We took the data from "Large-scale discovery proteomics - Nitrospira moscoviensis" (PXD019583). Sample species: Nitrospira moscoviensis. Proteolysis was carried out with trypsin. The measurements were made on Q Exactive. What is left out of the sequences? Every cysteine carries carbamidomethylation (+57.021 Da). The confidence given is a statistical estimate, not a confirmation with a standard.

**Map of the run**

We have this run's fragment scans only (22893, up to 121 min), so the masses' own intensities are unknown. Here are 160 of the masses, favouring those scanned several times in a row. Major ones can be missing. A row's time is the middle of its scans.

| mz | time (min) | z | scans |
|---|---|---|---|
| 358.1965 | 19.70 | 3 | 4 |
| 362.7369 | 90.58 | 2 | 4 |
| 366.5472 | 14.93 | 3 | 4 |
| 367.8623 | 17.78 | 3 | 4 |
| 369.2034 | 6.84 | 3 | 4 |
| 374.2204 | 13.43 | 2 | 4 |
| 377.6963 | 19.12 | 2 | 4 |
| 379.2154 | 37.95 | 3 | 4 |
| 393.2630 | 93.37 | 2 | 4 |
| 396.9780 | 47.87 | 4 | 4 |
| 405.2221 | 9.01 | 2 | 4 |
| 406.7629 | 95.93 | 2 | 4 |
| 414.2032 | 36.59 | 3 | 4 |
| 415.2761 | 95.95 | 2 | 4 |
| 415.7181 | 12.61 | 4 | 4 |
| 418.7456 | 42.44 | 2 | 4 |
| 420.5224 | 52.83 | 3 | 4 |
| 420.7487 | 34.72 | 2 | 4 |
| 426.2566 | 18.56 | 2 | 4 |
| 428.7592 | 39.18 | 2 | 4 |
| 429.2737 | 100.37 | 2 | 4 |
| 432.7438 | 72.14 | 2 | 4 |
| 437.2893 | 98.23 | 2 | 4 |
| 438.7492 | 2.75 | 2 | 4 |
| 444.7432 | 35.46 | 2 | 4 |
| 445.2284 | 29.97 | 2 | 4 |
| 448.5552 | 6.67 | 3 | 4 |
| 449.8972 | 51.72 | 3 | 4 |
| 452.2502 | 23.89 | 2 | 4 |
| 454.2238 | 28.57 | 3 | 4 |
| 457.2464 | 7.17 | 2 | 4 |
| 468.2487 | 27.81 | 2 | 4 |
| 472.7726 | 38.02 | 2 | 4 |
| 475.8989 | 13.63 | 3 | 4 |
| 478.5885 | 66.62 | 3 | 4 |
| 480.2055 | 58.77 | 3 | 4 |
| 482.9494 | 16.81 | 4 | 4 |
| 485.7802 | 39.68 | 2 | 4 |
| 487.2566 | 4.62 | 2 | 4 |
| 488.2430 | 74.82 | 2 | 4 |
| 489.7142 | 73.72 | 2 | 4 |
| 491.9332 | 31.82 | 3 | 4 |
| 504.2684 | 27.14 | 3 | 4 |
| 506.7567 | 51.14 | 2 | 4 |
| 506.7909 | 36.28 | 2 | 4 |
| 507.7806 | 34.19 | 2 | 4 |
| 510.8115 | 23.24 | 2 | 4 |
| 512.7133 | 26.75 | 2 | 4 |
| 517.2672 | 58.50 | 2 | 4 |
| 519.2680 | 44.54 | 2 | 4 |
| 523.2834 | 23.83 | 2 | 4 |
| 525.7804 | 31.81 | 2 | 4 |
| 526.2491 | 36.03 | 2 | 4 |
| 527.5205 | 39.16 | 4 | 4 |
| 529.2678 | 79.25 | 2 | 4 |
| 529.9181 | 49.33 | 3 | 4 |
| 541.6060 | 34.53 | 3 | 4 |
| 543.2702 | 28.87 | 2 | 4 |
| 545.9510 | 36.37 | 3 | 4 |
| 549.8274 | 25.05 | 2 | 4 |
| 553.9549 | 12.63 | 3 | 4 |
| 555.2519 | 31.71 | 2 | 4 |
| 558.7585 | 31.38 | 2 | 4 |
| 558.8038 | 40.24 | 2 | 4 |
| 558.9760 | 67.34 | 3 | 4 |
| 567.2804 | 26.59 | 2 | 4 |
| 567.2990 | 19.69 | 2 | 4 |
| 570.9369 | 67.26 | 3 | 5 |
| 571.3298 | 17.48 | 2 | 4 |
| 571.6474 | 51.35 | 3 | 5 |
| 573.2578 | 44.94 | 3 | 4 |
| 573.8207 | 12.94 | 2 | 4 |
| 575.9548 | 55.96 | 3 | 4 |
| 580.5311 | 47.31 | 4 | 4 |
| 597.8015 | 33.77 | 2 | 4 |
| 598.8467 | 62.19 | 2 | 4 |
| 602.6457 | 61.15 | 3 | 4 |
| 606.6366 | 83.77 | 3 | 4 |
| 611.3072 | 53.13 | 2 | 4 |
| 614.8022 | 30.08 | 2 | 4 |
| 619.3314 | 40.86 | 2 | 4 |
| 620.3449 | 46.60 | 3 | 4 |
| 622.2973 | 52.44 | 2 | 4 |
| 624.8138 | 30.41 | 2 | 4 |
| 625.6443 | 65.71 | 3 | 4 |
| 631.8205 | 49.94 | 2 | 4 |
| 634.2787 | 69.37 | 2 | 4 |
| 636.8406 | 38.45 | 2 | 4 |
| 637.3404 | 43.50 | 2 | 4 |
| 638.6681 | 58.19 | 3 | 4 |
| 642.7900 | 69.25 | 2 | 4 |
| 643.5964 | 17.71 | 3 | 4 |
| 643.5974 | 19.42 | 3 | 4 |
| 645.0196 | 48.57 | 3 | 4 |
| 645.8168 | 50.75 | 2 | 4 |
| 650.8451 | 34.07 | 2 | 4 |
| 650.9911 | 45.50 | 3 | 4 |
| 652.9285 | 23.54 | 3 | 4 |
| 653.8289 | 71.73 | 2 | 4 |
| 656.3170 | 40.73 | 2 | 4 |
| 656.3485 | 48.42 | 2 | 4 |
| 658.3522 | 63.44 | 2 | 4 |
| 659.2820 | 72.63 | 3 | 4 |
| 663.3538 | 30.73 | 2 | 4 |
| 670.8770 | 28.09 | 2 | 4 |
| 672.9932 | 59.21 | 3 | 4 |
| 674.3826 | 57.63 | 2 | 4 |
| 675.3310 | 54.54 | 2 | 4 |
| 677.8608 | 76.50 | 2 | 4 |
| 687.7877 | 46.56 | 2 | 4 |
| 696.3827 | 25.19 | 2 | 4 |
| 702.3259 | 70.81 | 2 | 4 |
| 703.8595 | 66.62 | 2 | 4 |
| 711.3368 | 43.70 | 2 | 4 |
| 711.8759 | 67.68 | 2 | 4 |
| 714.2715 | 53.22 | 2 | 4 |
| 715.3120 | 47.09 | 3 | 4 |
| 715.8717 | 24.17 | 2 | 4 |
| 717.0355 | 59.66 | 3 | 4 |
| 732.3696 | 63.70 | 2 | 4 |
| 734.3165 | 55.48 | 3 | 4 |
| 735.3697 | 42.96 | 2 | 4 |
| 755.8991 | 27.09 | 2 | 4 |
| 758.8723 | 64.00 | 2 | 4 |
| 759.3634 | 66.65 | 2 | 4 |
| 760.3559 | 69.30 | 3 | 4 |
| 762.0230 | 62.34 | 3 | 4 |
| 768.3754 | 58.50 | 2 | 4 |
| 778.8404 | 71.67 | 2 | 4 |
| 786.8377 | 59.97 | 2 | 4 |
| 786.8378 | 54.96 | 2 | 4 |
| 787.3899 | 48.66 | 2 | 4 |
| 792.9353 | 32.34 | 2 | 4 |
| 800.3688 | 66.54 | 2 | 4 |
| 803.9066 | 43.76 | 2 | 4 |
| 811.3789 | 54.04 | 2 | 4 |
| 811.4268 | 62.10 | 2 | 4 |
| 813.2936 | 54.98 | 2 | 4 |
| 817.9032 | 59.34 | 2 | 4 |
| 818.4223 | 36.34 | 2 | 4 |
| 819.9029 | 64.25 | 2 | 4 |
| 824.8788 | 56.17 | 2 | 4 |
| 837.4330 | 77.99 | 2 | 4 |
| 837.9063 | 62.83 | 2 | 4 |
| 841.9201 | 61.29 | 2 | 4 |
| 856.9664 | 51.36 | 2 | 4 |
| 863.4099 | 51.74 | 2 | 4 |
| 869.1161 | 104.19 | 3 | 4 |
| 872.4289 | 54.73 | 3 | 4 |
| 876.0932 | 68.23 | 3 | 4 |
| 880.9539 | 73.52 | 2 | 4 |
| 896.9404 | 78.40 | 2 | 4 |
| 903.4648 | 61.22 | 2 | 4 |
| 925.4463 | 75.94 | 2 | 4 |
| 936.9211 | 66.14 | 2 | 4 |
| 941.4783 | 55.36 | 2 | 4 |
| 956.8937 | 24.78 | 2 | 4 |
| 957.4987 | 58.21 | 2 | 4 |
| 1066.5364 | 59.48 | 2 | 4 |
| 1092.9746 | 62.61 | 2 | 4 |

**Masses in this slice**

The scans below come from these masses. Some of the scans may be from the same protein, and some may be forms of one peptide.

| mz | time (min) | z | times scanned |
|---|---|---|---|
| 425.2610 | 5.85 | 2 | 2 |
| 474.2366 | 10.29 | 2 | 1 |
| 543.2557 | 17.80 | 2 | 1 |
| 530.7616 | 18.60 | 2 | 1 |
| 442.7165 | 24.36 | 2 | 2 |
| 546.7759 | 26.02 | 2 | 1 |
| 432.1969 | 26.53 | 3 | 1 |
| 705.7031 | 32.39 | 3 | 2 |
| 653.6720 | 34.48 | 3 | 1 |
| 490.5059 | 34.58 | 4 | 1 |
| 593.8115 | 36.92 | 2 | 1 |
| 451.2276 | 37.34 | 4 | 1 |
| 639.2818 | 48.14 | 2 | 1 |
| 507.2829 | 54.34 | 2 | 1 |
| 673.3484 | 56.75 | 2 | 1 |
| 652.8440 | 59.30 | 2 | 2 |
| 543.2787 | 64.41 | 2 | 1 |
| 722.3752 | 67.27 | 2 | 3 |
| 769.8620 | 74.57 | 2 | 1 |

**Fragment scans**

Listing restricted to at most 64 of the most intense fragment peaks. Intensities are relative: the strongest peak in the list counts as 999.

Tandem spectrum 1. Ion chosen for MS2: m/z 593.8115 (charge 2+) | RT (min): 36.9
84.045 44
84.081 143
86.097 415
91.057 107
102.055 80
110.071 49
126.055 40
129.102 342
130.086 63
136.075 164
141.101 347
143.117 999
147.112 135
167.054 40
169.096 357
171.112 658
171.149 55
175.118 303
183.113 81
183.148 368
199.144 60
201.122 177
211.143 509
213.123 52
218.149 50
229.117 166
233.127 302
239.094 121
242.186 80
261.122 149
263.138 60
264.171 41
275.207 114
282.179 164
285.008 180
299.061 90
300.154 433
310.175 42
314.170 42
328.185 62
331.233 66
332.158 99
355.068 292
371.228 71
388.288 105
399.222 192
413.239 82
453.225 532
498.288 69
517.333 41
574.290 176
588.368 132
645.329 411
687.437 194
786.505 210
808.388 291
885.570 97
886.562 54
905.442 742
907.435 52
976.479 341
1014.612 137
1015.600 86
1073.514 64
Interpreted peaks: y1 175.118, y5 574.290, y6 645.329, y7 808.388, y8 905.442, y8^2 453.225, y9 976.479, b2 211.143, b3 282.179, b3-H2O 264.171, a2 183.148, internal APY 332.158, Q-NH3 immonium 84.045, L/I immonium 86.097, Y immonium 136.075
ID: LPAPYAGQVDR
Est. probability: 0.99
Could also be: n/a
Protein: Probable inorganic carbon transporter subunit DabA (dabA, A0A0K2GK39)
Probable second peptide in the scan: AVEVVVAELKK, charge 2, m/z 592.86; its peaks: y1 147.112, b2 171.112, y2 275.207, b3 300.154, y3 388.288, b4 399.222, b5 498.288, y4 517.333, y5 588.368, y6 687.437, y7 786.505, y8 885.570, y9 1014.612

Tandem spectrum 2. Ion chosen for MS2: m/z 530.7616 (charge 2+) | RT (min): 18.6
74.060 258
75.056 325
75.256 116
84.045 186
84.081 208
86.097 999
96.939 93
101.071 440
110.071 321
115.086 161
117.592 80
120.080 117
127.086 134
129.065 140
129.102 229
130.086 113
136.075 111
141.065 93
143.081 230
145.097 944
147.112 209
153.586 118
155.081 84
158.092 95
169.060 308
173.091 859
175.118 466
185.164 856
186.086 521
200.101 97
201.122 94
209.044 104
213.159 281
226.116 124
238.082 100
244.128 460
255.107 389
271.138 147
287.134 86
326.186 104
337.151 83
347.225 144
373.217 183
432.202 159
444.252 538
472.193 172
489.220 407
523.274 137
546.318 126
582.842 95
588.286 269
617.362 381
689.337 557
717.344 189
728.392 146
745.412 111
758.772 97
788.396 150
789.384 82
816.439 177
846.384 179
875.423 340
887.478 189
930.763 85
Interpreted peaks: y1 175.118, y3 432.202, y4 489.220, y5 588.286, y6 689.337, y7 788.396, y8 875.423, b2 186.086, y4-NH3 472.193, b2-NH3 169.060, b3-H2O 255.107, a2 158.092, T immonium 74.060, Q-NH3 immonium 84.045, Q immonium 101.071
ID: GQSVTVGPCR
Est. probability: 0.99
Could also be: n/a
Protein: Probable inorganic carbon transporter subunit DabA (dabA, A0A0K2GK39)
Probable second peptide in the scan: TAAAQAAQSLK, charge 2, m/z 530.29; its peaks: y1 147.112, b2 173.091, b3 244.128, y3 347.225, y5 546.318, y6 617.362, y7 745.412

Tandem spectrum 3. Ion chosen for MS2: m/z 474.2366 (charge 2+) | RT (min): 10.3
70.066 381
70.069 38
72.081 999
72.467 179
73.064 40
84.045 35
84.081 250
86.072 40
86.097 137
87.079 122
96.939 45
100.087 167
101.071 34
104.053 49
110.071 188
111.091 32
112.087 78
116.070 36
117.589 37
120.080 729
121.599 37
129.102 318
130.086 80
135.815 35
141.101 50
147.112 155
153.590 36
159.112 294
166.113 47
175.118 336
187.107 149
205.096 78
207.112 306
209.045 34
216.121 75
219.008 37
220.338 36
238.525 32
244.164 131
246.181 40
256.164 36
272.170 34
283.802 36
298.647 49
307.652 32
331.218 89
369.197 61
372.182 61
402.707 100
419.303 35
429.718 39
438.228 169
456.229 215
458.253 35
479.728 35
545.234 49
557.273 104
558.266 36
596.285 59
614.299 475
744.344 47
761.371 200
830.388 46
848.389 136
Interpreted peaks: y1 175.118, y3 369.197, y4 456.229, y5 557.273, y6 614.299, y6^2 307.652, y7 761.371, y8 848.389, b2 187.107, y6-H2O 596.285, y6-H2O^2 298.647, y7-NH3 744.344, y7-H2O^2 372.182, y8-H2O 830.388, a2 159.112, internal FG 205.096, V immonium 72.081, H immonium 110.071, R-NH3 immonium 112.087, F immonium 120.080
ID: VSFGTSGHR
Est. probability: 0.99
Could also be: n/a
Protein: Phosphoglucomutase (pgm, A0A0K2GD12)

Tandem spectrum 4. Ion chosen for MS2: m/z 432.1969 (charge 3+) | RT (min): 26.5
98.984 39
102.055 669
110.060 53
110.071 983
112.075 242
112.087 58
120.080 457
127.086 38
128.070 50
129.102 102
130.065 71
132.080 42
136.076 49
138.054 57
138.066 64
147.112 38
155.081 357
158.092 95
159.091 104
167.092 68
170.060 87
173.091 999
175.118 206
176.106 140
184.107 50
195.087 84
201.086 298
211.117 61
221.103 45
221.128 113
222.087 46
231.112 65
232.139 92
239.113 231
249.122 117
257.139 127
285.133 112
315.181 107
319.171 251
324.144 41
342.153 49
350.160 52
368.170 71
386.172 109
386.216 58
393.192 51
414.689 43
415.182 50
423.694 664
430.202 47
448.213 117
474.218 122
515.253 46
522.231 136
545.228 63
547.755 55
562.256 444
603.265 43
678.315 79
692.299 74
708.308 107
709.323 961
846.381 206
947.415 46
Interpreted peaks: y1 175.118, y2 232.139, y3 319.171, y4 448.213, y5 562.256, y6 709.323, y7 846.381, y7^2 423.694, y8^2 474.218, y9^2 547.755, b2 201.086, y1-NH3 158.092, y4-H2O 430.202, y5-NH3 545.228, y6-NH3 692.299, y7-H2O^2 414.689, y10-H2O^2 603.265, b7-H2O^2 415.182, a2 173.091, internal TH-CO 211.117, internal TH-H2O 221.103, internal FT-CO 221.128, internal FT-H2O 231.112, internal TH 239.113, internal FT 249.122, internal HF-CO 257.139, internal HF 285.133, E immonium 102.055, H immonium 110.071, R-NH3 immonium 112.087, F immonium 120.080
ID: AEFTHFNESGR
Est. probability: 0.99
Could also be: n/a
Protein: Cyclic pyranopterin monophosphate synthase (moaC, A0A0K2GAF4)

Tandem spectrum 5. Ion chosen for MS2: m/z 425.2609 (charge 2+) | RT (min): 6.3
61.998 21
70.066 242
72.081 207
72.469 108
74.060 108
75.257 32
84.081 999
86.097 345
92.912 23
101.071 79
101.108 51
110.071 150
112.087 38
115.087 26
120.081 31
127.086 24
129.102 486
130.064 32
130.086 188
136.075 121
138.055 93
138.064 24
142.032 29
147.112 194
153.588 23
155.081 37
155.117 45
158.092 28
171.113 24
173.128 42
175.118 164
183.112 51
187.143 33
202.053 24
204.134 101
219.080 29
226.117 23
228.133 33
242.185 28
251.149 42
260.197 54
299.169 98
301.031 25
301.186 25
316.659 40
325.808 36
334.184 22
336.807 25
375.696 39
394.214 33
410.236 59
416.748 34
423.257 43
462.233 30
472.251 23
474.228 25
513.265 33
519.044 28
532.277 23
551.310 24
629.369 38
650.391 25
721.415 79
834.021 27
Interpreted peaks: y1 147.112, y2 260.197, y3 423.257, y4 551.310, y5 650.391, y6 721.415, y1-H2O 129.102, y1-NH3 130.086, y2-H2O 242.185, b2-NH3 183.112, b4-NH3 410.236, a1 101.108, precursor-NH3^2 416.748, internal AVQ 299.169, internal AVQY 462.233, V immonium 72.081, K-NH3 immonium 84.081, L/I immonium 86.097, Q immonium 101.071, Y immonium 136.075
ID: KAVQYLK
Est. probability: 0.99
Could also be: n/a
Protein: Squalene--hopene cyclase (shc, A0A0K2G895)

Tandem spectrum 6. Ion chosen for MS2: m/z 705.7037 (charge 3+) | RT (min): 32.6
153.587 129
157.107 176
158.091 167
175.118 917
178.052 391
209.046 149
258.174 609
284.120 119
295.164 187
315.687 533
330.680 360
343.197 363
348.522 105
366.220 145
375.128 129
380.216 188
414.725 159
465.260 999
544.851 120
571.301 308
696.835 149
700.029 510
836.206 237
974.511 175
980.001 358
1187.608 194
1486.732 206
Interpreted peaks: y1 175.118, y4^2 258.174, y5^2 315.687, y8^2 465.260, y10^2 571.301, y18^2 980.001, b5^2 295.164, b6^2 330.680, b7^2 380.216, b9 974.511, y1-H2O 157.107, y1-NH3 158.091, b8-H2O^2 414.725, precursor-NH3^3 700.029, internal PDA 284.120
ID: RPPTHAVSQPDAIDDAIRR
Est. probability: 0.99
Could also be: n/a
Protein: Squalene--hopene cyclase (shc, A0A0K2G895)

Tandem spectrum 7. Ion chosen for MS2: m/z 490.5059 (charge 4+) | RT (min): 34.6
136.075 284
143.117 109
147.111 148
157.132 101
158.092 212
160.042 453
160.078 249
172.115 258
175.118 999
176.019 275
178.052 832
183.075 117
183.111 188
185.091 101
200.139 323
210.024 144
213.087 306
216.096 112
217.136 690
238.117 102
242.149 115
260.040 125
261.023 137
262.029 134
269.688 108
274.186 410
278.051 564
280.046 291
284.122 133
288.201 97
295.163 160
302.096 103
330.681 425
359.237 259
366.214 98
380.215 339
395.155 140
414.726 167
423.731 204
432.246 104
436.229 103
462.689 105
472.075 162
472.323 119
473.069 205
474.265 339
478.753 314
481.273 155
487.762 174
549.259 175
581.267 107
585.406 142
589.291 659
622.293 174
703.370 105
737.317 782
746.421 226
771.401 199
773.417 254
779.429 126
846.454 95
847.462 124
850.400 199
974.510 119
Compared with scan 6, the neutral mass is about 156.09 Da lighter. Shared peaks include scan 6's b5^2, b6^2, b7^2, b9 and y1.
Interpreted peaks: y1 175.118, y2 288.201, y3 359.237, y4 474.265, y5 589.291, y7 773.417, b5^2 295.163, b6^2 330.681, b7^2 380.215, b8 846.454, b8^2 423.731, b9 974.510, b9^2 487.762, y1-NH3 158.092, b8-H2O^2 414.726, b9-H2O^2 478.753, internal PDA 284.122, internal DDA 302.096
ID: RPPTHAVSQPDAIDDAIR
Est. probability: 0.99
Could also be: n/a
Protein: Squalene--hopene cyclase (shc, A0A0K2G895)

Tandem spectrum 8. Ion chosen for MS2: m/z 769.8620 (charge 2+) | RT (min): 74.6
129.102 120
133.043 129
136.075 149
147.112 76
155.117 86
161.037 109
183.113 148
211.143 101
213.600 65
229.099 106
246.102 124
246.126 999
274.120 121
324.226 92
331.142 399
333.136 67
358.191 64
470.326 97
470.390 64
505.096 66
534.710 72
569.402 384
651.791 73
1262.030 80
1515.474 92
Interpreted peaks: y1 147.112, y5 569.402, b2 274.120, b3 331.142, y1-H2O 129.102, a1 133.043, a2 246.126, internal PL 211.143, internal PLI 324.226, Y immonium 136.075
ID: CLGYDMDDPLIVK
Est. probability: 0.90
Could also be: n/a
Protein: Squalene--hopene cyclase (shc, A0A0K2G895)

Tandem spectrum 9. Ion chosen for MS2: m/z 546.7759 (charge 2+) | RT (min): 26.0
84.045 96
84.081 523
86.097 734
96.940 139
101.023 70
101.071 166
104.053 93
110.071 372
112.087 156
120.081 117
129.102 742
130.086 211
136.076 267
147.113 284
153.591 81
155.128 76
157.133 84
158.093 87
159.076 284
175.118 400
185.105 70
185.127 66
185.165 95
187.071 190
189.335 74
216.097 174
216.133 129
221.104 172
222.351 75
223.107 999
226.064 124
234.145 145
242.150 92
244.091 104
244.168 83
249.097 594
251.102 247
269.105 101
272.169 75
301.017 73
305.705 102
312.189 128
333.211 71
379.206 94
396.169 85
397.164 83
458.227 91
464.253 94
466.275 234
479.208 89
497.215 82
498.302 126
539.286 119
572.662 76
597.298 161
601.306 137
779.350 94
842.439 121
Interpreted peaks: y1 147.113, y2 234.145, y3 333.211, y4 464.253, y5 601.306, y7 842.439, b2 251.102, y1-H2O 129.102, y1-NH3 130.086, y2-H2O 216.133, a2 223.107, internal LQH 379.206, internal QHM 397.164, Q-NH3 immonium 84.045, K-NH3 immonium 84.081, L/I immonium 86.097, Q immonium 101.071, M immonium 104.053, H immonium 110.071, Y immonium 136.076
ID: SYLQHMVSK
Est. probability: 0.99
Could also be: n/a
Protein: Probable inorganic carbon transporter subunit DabA (dabA, A0A0K2GK39)

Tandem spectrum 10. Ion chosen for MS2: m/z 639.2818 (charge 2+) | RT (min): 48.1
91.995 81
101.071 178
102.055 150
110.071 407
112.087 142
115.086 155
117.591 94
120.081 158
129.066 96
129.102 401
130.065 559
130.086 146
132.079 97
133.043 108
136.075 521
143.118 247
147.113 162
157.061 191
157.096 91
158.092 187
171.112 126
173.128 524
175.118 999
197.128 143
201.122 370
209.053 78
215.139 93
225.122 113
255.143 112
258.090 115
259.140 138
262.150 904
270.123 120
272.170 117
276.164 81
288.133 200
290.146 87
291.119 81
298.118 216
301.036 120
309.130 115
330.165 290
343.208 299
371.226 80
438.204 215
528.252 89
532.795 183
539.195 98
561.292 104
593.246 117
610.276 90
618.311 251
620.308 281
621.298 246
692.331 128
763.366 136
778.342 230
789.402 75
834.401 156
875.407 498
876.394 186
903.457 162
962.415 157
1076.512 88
Interpreted peaks: y1 175.118, y2 262.150, y5 561.292, y6 618.311, y7 778.342, y8 875.407, y8^2 438.204, y1-NH3 158.092, b2-H2O 298.118, a1 102.055, a2 288.133, R-NH3 immonium 112.087, C(cam) immonium 133.043
ID: EWSPCGIADSR
Est. probability: 0.99
Could also be: n/a
Protein: Probable inorganic carbon transporter subunit DabA (dabA, A0A0K2GK39)
Probable second peptide in the scan: TVEIAAYADAPR, charge 2, m/z 638.83; its peaks: b2 201.122, y2 272.170, b3 330.165, y3 343.208, y6 692.331, y7 763.366

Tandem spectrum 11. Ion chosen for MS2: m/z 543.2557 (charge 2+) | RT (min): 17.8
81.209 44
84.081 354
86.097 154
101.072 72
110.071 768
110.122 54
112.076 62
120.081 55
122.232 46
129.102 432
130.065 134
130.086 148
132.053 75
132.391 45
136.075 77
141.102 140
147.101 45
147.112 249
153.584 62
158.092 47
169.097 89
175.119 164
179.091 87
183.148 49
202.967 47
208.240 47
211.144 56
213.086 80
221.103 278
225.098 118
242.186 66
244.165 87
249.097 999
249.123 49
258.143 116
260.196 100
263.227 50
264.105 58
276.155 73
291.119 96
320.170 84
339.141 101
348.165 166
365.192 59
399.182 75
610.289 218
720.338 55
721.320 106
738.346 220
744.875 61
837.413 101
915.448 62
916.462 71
Interpreted peaks: y1 175.119, y6 610.289, y7 738.346, y8 837.413, b2 249.097, b3 348.165, y1-NH3 158.092, y7-H2O 720.338, y7-NH3 721.320, a2 221.103, a3 320.170, internal HVQ 365.192, H immonium 110.071, Y immonium 136.075
ID: (pyro)-QHVQGAGSYR
Est. probability: 0.90
Could also be: n/a
Protein: Squalene--hopene cyclase (shc, A0A0K2G895)

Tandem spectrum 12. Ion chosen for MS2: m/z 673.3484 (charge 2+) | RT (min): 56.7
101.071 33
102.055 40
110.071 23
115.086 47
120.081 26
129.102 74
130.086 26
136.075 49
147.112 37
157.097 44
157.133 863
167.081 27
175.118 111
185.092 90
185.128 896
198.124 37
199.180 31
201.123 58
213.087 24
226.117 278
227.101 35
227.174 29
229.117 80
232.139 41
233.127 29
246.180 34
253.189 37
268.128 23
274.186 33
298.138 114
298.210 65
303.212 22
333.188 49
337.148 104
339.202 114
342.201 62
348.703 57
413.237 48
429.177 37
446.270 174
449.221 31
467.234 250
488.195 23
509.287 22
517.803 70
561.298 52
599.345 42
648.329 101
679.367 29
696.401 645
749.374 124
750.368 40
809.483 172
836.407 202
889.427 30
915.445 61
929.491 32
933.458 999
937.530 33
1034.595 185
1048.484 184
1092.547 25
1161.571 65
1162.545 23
Interpreted peaks: y1 175.118, y2 232.139, y3 333.188, y4 446.270, y5 561.298, y6 648.329, y7 749.374, y8 836.407, y9 933.458, y9^2 467.234, y10 1048.484, y11 1161.571, b2 185.128, b3 298.210, b4 413.237, y9-H2O 915.445, a2 157.133, internal PS-CO 157.097, internal PS-H2O 167.081, internal PS 185.092, internal LL-CO 199.180, internal LD-CO 201.123, internal DP 213.087, internal LL 227.174, internal LD 229.117, internal LLD 342.201, internal PSTSD 488.195
ID: ALLDPSTSDLTGR
Est. probability: 0.99
Could also be: n/a
Protein: Squalene--hopene cyclase (shc, A0A0K2G895)

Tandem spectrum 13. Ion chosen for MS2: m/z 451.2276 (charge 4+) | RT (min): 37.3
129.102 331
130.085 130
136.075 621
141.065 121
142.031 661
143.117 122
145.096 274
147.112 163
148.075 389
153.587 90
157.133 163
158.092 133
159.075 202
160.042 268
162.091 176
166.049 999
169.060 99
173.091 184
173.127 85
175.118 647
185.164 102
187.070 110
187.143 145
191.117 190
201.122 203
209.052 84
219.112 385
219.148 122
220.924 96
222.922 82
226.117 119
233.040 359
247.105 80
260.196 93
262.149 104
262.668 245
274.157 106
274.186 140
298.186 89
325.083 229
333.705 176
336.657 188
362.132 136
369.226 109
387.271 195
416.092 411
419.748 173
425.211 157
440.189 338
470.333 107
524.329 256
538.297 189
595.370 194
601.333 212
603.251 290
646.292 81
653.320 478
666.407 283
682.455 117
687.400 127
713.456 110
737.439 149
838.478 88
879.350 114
Interpreted peaks: y1 175.118, y2 274.186, y3 387.271, y4 524.329, y4^2 262.668, y5 595.370, y5^2 298.186, y6 666.407, y6^2 333.705, y7 737.439, y7^2 369.226, y8 838.478, y8^2 419.748, b2 187.070, y1-NH3 158.092, b2-H2O 169.060, b4-H2O 440.189, b5-H2O 603.251, a2 159.075, Y immonium 136.075
ID: EGDRYANSATAAAHLVR
Est. probability: 0.99
Could also be: n/a
Protein: Putative O-methyltransferase, family 2 (NITMOv2_3654, A0A0K2GGH7)

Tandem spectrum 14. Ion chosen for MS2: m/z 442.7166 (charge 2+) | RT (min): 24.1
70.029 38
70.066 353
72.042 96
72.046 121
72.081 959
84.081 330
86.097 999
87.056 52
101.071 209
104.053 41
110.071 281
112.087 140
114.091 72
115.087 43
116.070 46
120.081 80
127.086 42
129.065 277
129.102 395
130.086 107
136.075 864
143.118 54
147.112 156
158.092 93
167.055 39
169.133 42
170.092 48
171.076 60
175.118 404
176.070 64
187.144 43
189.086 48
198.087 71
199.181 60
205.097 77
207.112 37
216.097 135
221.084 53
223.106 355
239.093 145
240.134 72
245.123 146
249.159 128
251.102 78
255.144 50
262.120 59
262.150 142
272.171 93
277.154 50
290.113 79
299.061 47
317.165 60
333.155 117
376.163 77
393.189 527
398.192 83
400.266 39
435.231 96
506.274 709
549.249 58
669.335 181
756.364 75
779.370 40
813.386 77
Interpreted peaks: y1 175.118, y2 262.150, y3 393.189, y4 506.274, y5 669.335, y6 756.364, y7 813.386, b2 129.065, b3 216.097, y1-NH3 158.092, y2-NH3 245.123, y3-NH3 376.163, y7-H2O^2 398.192, b3-H2O 198.087, a2 101.071, internal SY-CO 223.106, internal YL-CO 249.159, internal SY 251.102, internal YL 277.154, L/I immonium 86.097, M immonium 104.053, R-NH3 immonium 112.087, Y immonium 136.075
ID: AGSYLMSR
Est. probability: 0.99
Could also be: n/a
Protein: Squalene--hopene cyclase (shc, A0A0K2G895)

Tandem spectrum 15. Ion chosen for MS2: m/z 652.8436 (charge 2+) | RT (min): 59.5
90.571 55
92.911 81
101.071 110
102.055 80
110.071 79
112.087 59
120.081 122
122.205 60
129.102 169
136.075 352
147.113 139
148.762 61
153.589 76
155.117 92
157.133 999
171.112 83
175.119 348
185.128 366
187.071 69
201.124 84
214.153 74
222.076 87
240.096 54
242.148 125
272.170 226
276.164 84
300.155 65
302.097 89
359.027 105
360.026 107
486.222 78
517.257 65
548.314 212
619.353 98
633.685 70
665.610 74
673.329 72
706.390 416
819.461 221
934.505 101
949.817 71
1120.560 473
Interpreted peaks: y1 175.119, y4 548.314, y5 619.353, y6 706.390, y7 819.461, y8 934.505, y10 1120.560, b2 185.128, b3 242.148, b5 486.222, a2 157.133, a3 214.153, internal IG 171.112, internal GE 187.071, internal LS 201.124, internal IGE 300.155, internal GED 302.097, E immonium 102.055, R-NH3 immonium 112.087, Y immonium 136.075
ID: AIGEDLSAPYIR
Est. probability: 0.99
Could also be: n/a
Protein: Squalene--hopene cyclase (shc, A0A0K2G895)

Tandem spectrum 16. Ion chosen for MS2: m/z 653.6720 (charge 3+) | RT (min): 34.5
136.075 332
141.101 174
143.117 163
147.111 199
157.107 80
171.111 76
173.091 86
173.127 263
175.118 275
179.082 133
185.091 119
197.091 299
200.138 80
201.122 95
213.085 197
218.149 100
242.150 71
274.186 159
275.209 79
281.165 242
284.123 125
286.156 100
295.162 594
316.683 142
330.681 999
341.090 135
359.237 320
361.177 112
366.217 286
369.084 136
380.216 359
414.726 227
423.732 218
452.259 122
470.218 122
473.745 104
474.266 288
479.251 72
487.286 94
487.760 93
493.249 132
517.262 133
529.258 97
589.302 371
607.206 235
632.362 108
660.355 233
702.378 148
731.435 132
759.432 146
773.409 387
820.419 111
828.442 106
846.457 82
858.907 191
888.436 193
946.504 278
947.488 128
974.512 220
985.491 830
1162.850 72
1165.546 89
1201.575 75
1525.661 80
Same neutral mass as scan 7, in a different charge state and at about the same time. Recurring here: that scan's b8, b8^2, b9, b9^2, y1, y3, y4 and y7.
Interpreted peaks: y1 175.118, y3 359.237, y4 474.266, y6 702.378, y7 773.409, y8 888.436, y9 985.491, y9^2 493.249, b4 452.259, b5^2 295.162, b6 660.355, b6^2 330.681, b7 759.432, b7^2 380.216, b8 846.457, b8^2 423.732, b9 974.512, b9^2 487.760, y1-H2O 157.107, b5-H2O^2 286.156, b8-H2O 828.442, b8-H2O^2 414.726, b9-NH3^2 479.251, a6 632.362, internal AV-CO 143.117, internal AV 171.111, internal PD-CO 185.091, internal PD 213.085, internal PDA 284.123
ID: RPPTHAVSQPDAIDDAIR
Est. probability: 0.99
Could also be: n/a
Protein: Squalene--hopene cyclase (shc, A0A0K2G895)

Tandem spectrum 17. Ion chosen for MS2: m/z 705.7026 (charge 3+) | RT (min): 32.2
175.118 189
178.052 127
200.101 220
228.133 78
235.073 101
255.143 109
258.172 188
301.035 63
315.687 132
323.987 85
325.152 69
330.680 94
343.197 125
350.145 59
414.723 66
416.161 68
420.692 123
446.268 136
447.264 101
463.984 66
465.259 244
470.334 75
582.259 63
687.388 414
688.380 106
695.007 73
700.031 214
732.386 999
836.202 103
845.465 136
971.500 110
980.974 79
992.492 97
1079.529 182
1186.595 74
The same precursor as scan 6 and at about the same time. The peaks in common include that scan's b6^2, y1, y4^2, y5^2 and y8^2.
Interpreted peaks: y1 175.118, y4^2 258.172, y5^2 315.687, y8^2 465.259, b6^2 330.680, b11 1186.595, b8-H2O^2 414.723, precursor-NH3^3 700.031
ID: RPPTHAVSQPDAIDDAIRR
Est. probability: 0.90
Could also be: n/a
Protein: Squalene--hopene cyclase (shc, A0A0K2G895)
Probable second peptide in the scan: AAGMSM(ox)IPTSTGAAK, charge 2, m/z 705.34; its peaks: b3 200.101, y8 732.386, y9 845.465, y11 1079.529

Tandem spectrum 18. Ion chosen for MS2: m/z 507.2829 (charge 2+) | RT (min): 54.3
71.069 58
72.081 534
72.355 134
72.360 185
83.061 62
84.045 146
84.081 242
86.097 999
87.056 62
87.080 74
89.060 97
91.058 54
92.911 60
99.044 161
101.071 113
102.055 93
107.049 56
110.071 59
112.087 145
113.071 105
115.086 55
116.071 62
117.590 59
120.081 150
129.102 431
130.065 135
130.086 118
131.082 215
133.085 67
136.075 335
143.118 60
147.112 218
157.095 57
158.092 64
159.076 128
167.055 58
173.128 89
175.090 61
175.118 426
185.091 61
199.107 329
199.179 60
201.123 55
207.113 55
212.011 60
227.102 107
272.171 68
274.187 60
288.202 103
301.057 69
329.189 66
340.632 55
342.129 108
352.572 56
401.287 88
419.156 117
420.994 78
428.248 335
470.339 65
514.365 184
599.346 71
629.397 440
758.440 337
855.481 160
Interpreted peaks: y1 175.118, y2 288.202, y3 401.287, y4 514.365, y5 629.397, y6 758.440, y7 855.481, y7^2 428.248, b2 159.076, y1-NH3 158.092, a2 131.082, internal PED 342.129, E-H2O immonium 84.045, L/I immonium 86.097, E immonium 102.055, R-NH3 immonium 112.087
ID: ASPEDLLIR
Est. probability: 0.99
Could also be: n/a
Protein: Mannosylglycerate hydrolase MGH1-like glycoside hydrolase domain-containing protein (NITMOv2_0996, A0A0K2G902)

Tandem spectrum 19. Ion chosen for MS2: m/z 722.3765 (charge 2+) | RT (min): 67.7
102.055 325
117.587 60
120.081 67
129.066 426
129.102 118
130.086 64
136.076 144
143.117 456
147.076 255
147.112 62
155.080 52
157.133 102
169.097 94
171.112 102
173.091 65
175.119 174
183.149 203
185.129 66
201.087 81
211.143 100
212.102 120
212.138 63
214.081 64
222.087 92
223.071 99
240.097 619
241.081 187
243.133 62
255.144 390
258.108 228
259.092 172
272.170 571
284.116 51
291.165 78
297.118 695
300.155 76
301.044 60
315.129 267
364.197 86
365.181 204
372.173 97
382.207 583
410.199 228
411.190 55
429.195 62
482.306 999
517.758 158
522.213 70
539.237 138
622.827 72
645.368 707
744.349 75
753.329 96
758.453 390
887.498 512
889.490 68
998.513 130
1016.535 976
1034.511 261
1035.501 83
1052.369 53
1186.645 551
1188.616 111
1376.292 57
Interpreted peaks: y1 175.119, y2 272.170, y4 482.306, y5 645.368, y6 758.453, y7 887.498, y8 1016.535, y10 1186.645, b2 258.108, b3 315.129, y2-NH3 255.144, b2-H2O 240.097, b2-NH3 241.081, b3-H2O 297.118, b4-H2O 410.199, b4-NH3 411.190, b5-H2O 539.237, a1 102.055, internal GI-CO 143.117, internal GI 171.112, internal PI-CO 183.149, internal PI 211.143, internal IE 243.133, internal EE 259.092, internal GIE 300.155, internal IEE 372.173, internal GIEE 429.195, Y immonium 136.076
ID: EQGIEELYPIPR
Est. probability: 0.99
Could also be: n/a
Protein: Squalene--hopene cyclase (shc, A0A0K2G895)

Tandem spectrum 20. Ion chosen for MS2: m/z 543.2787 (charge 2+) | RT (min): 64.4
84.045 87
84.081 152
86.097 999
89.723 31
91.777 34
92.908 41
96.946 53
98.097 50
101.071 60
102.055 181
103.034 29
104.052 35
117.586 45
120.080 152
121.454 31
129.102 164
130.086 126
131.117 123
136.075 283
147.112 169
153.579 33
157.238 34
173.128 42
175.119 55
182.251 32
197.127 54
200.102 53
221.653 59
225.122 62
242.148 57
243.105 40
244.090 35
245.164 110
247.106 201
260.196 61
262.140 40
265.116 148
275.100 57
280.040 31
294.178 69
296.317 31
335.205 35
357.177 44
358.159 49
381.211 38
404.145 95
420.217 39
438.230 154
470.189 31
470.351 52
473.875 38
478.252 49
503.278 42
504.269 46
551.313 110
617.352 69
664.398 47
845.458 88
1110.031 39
Interpreted peaks: y1 147.112, y2 294.178, y3 381.211, y4 438.230, y5 551.313, y6 664.398, y1-H2O 129.102, y1-NH3 130.086, y4-H2O 420.217, b2-H2O 275.100, b3-H2O 404.145, a1 102.055, a2 265.116, E-H2O immonium 84.045, K-NH3 immonium 84.081, L/I immonium 86.097, F immonium 120.080, Y immonium 136.075
ID: EYELLGSFK
Est. probability: 0.99
Could also be: n/a
Protein: Putative Murein hydrolase EnvC (NITMOv2_3559, A0A0K2GG90)

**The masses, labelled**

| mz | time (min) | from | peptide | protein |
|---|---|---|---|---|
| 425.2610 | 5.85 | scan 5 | KAVQYLK | shc |
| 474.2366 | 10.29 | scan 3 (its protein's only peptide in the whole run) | VSFGTSGHR | pgm (rests on one peptide) |
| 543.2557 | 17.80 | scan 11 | (pyro)-QHVQGAGSYR | shc |
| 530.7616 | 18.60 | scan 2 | GQSVTVGPCR | dabA |
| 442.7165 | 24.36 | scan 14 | AGSYLMSR | shc |
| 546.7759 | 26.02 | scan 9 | SYLQHMVSK | dabA |
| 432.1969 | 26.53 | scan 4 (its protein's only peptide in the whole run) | AEFTHFNESGR | moaC (rests on one peptide) |
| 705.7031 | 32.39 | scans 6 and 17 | RPPTHAVSQPDAIDDAIRR | shc |
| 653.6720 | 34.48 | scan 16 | RPPTHAVSQPDAIDDAIR | shc |
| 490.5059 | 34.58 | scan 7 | RPPTHAVSQPDAIDDAIR | shc |
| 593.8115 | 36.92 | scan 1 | LPAPYAGQVDR | dabA |
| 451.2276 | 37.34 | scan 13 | EGDRYANSATAAAHLVR | Putative O-methyltransferase, family 2 (A0A0K2GGH7) |
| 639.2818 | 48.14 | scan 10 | EWSPCGIADSR | dabA |
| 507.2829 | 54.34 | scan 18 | ASPEDLLIR | Mannosylglycerate hydrolase MGH1-like glycoside hydrolase domain-containing protein (A0A0K2G902) |
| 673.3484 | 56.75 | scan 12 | ALLDPSTSDLTGR | shc |
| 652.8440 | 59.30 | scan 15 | AIGEDLSAPYIR | shc |
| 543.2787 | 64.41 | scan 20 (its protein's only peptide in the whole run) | EYELLGSFK | Putative Murein hydrolase EnvC (A0A0K2GG90) (rests on one peptide) |
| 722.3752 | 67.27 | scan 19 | EQGIEELYPIPR | shc |
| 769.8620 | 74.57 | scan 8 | CLGYDMDDPLIVK | shc |

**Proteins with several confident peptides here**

- Scans 1, 2, 9 and 10: 4 peptides of Probable inorganic carbon transporter subunit DabA (dabA, A0A0K2GK39). These scans cover residues 97-106, 234-244, 363-373 and 553-561 of its 1079 residues.
- Scans 5, 6, 7, 8, 11, 12, 14, 15, 16, 17 and 19: 9 peptides of Squalene--hopene cyclase (shc, A0A0K2G895). These scans cover residues 55-73, 119-125, 248-259, 339-351, 409-416, 512-524, 579-590 and 713-722 of its 725 residues.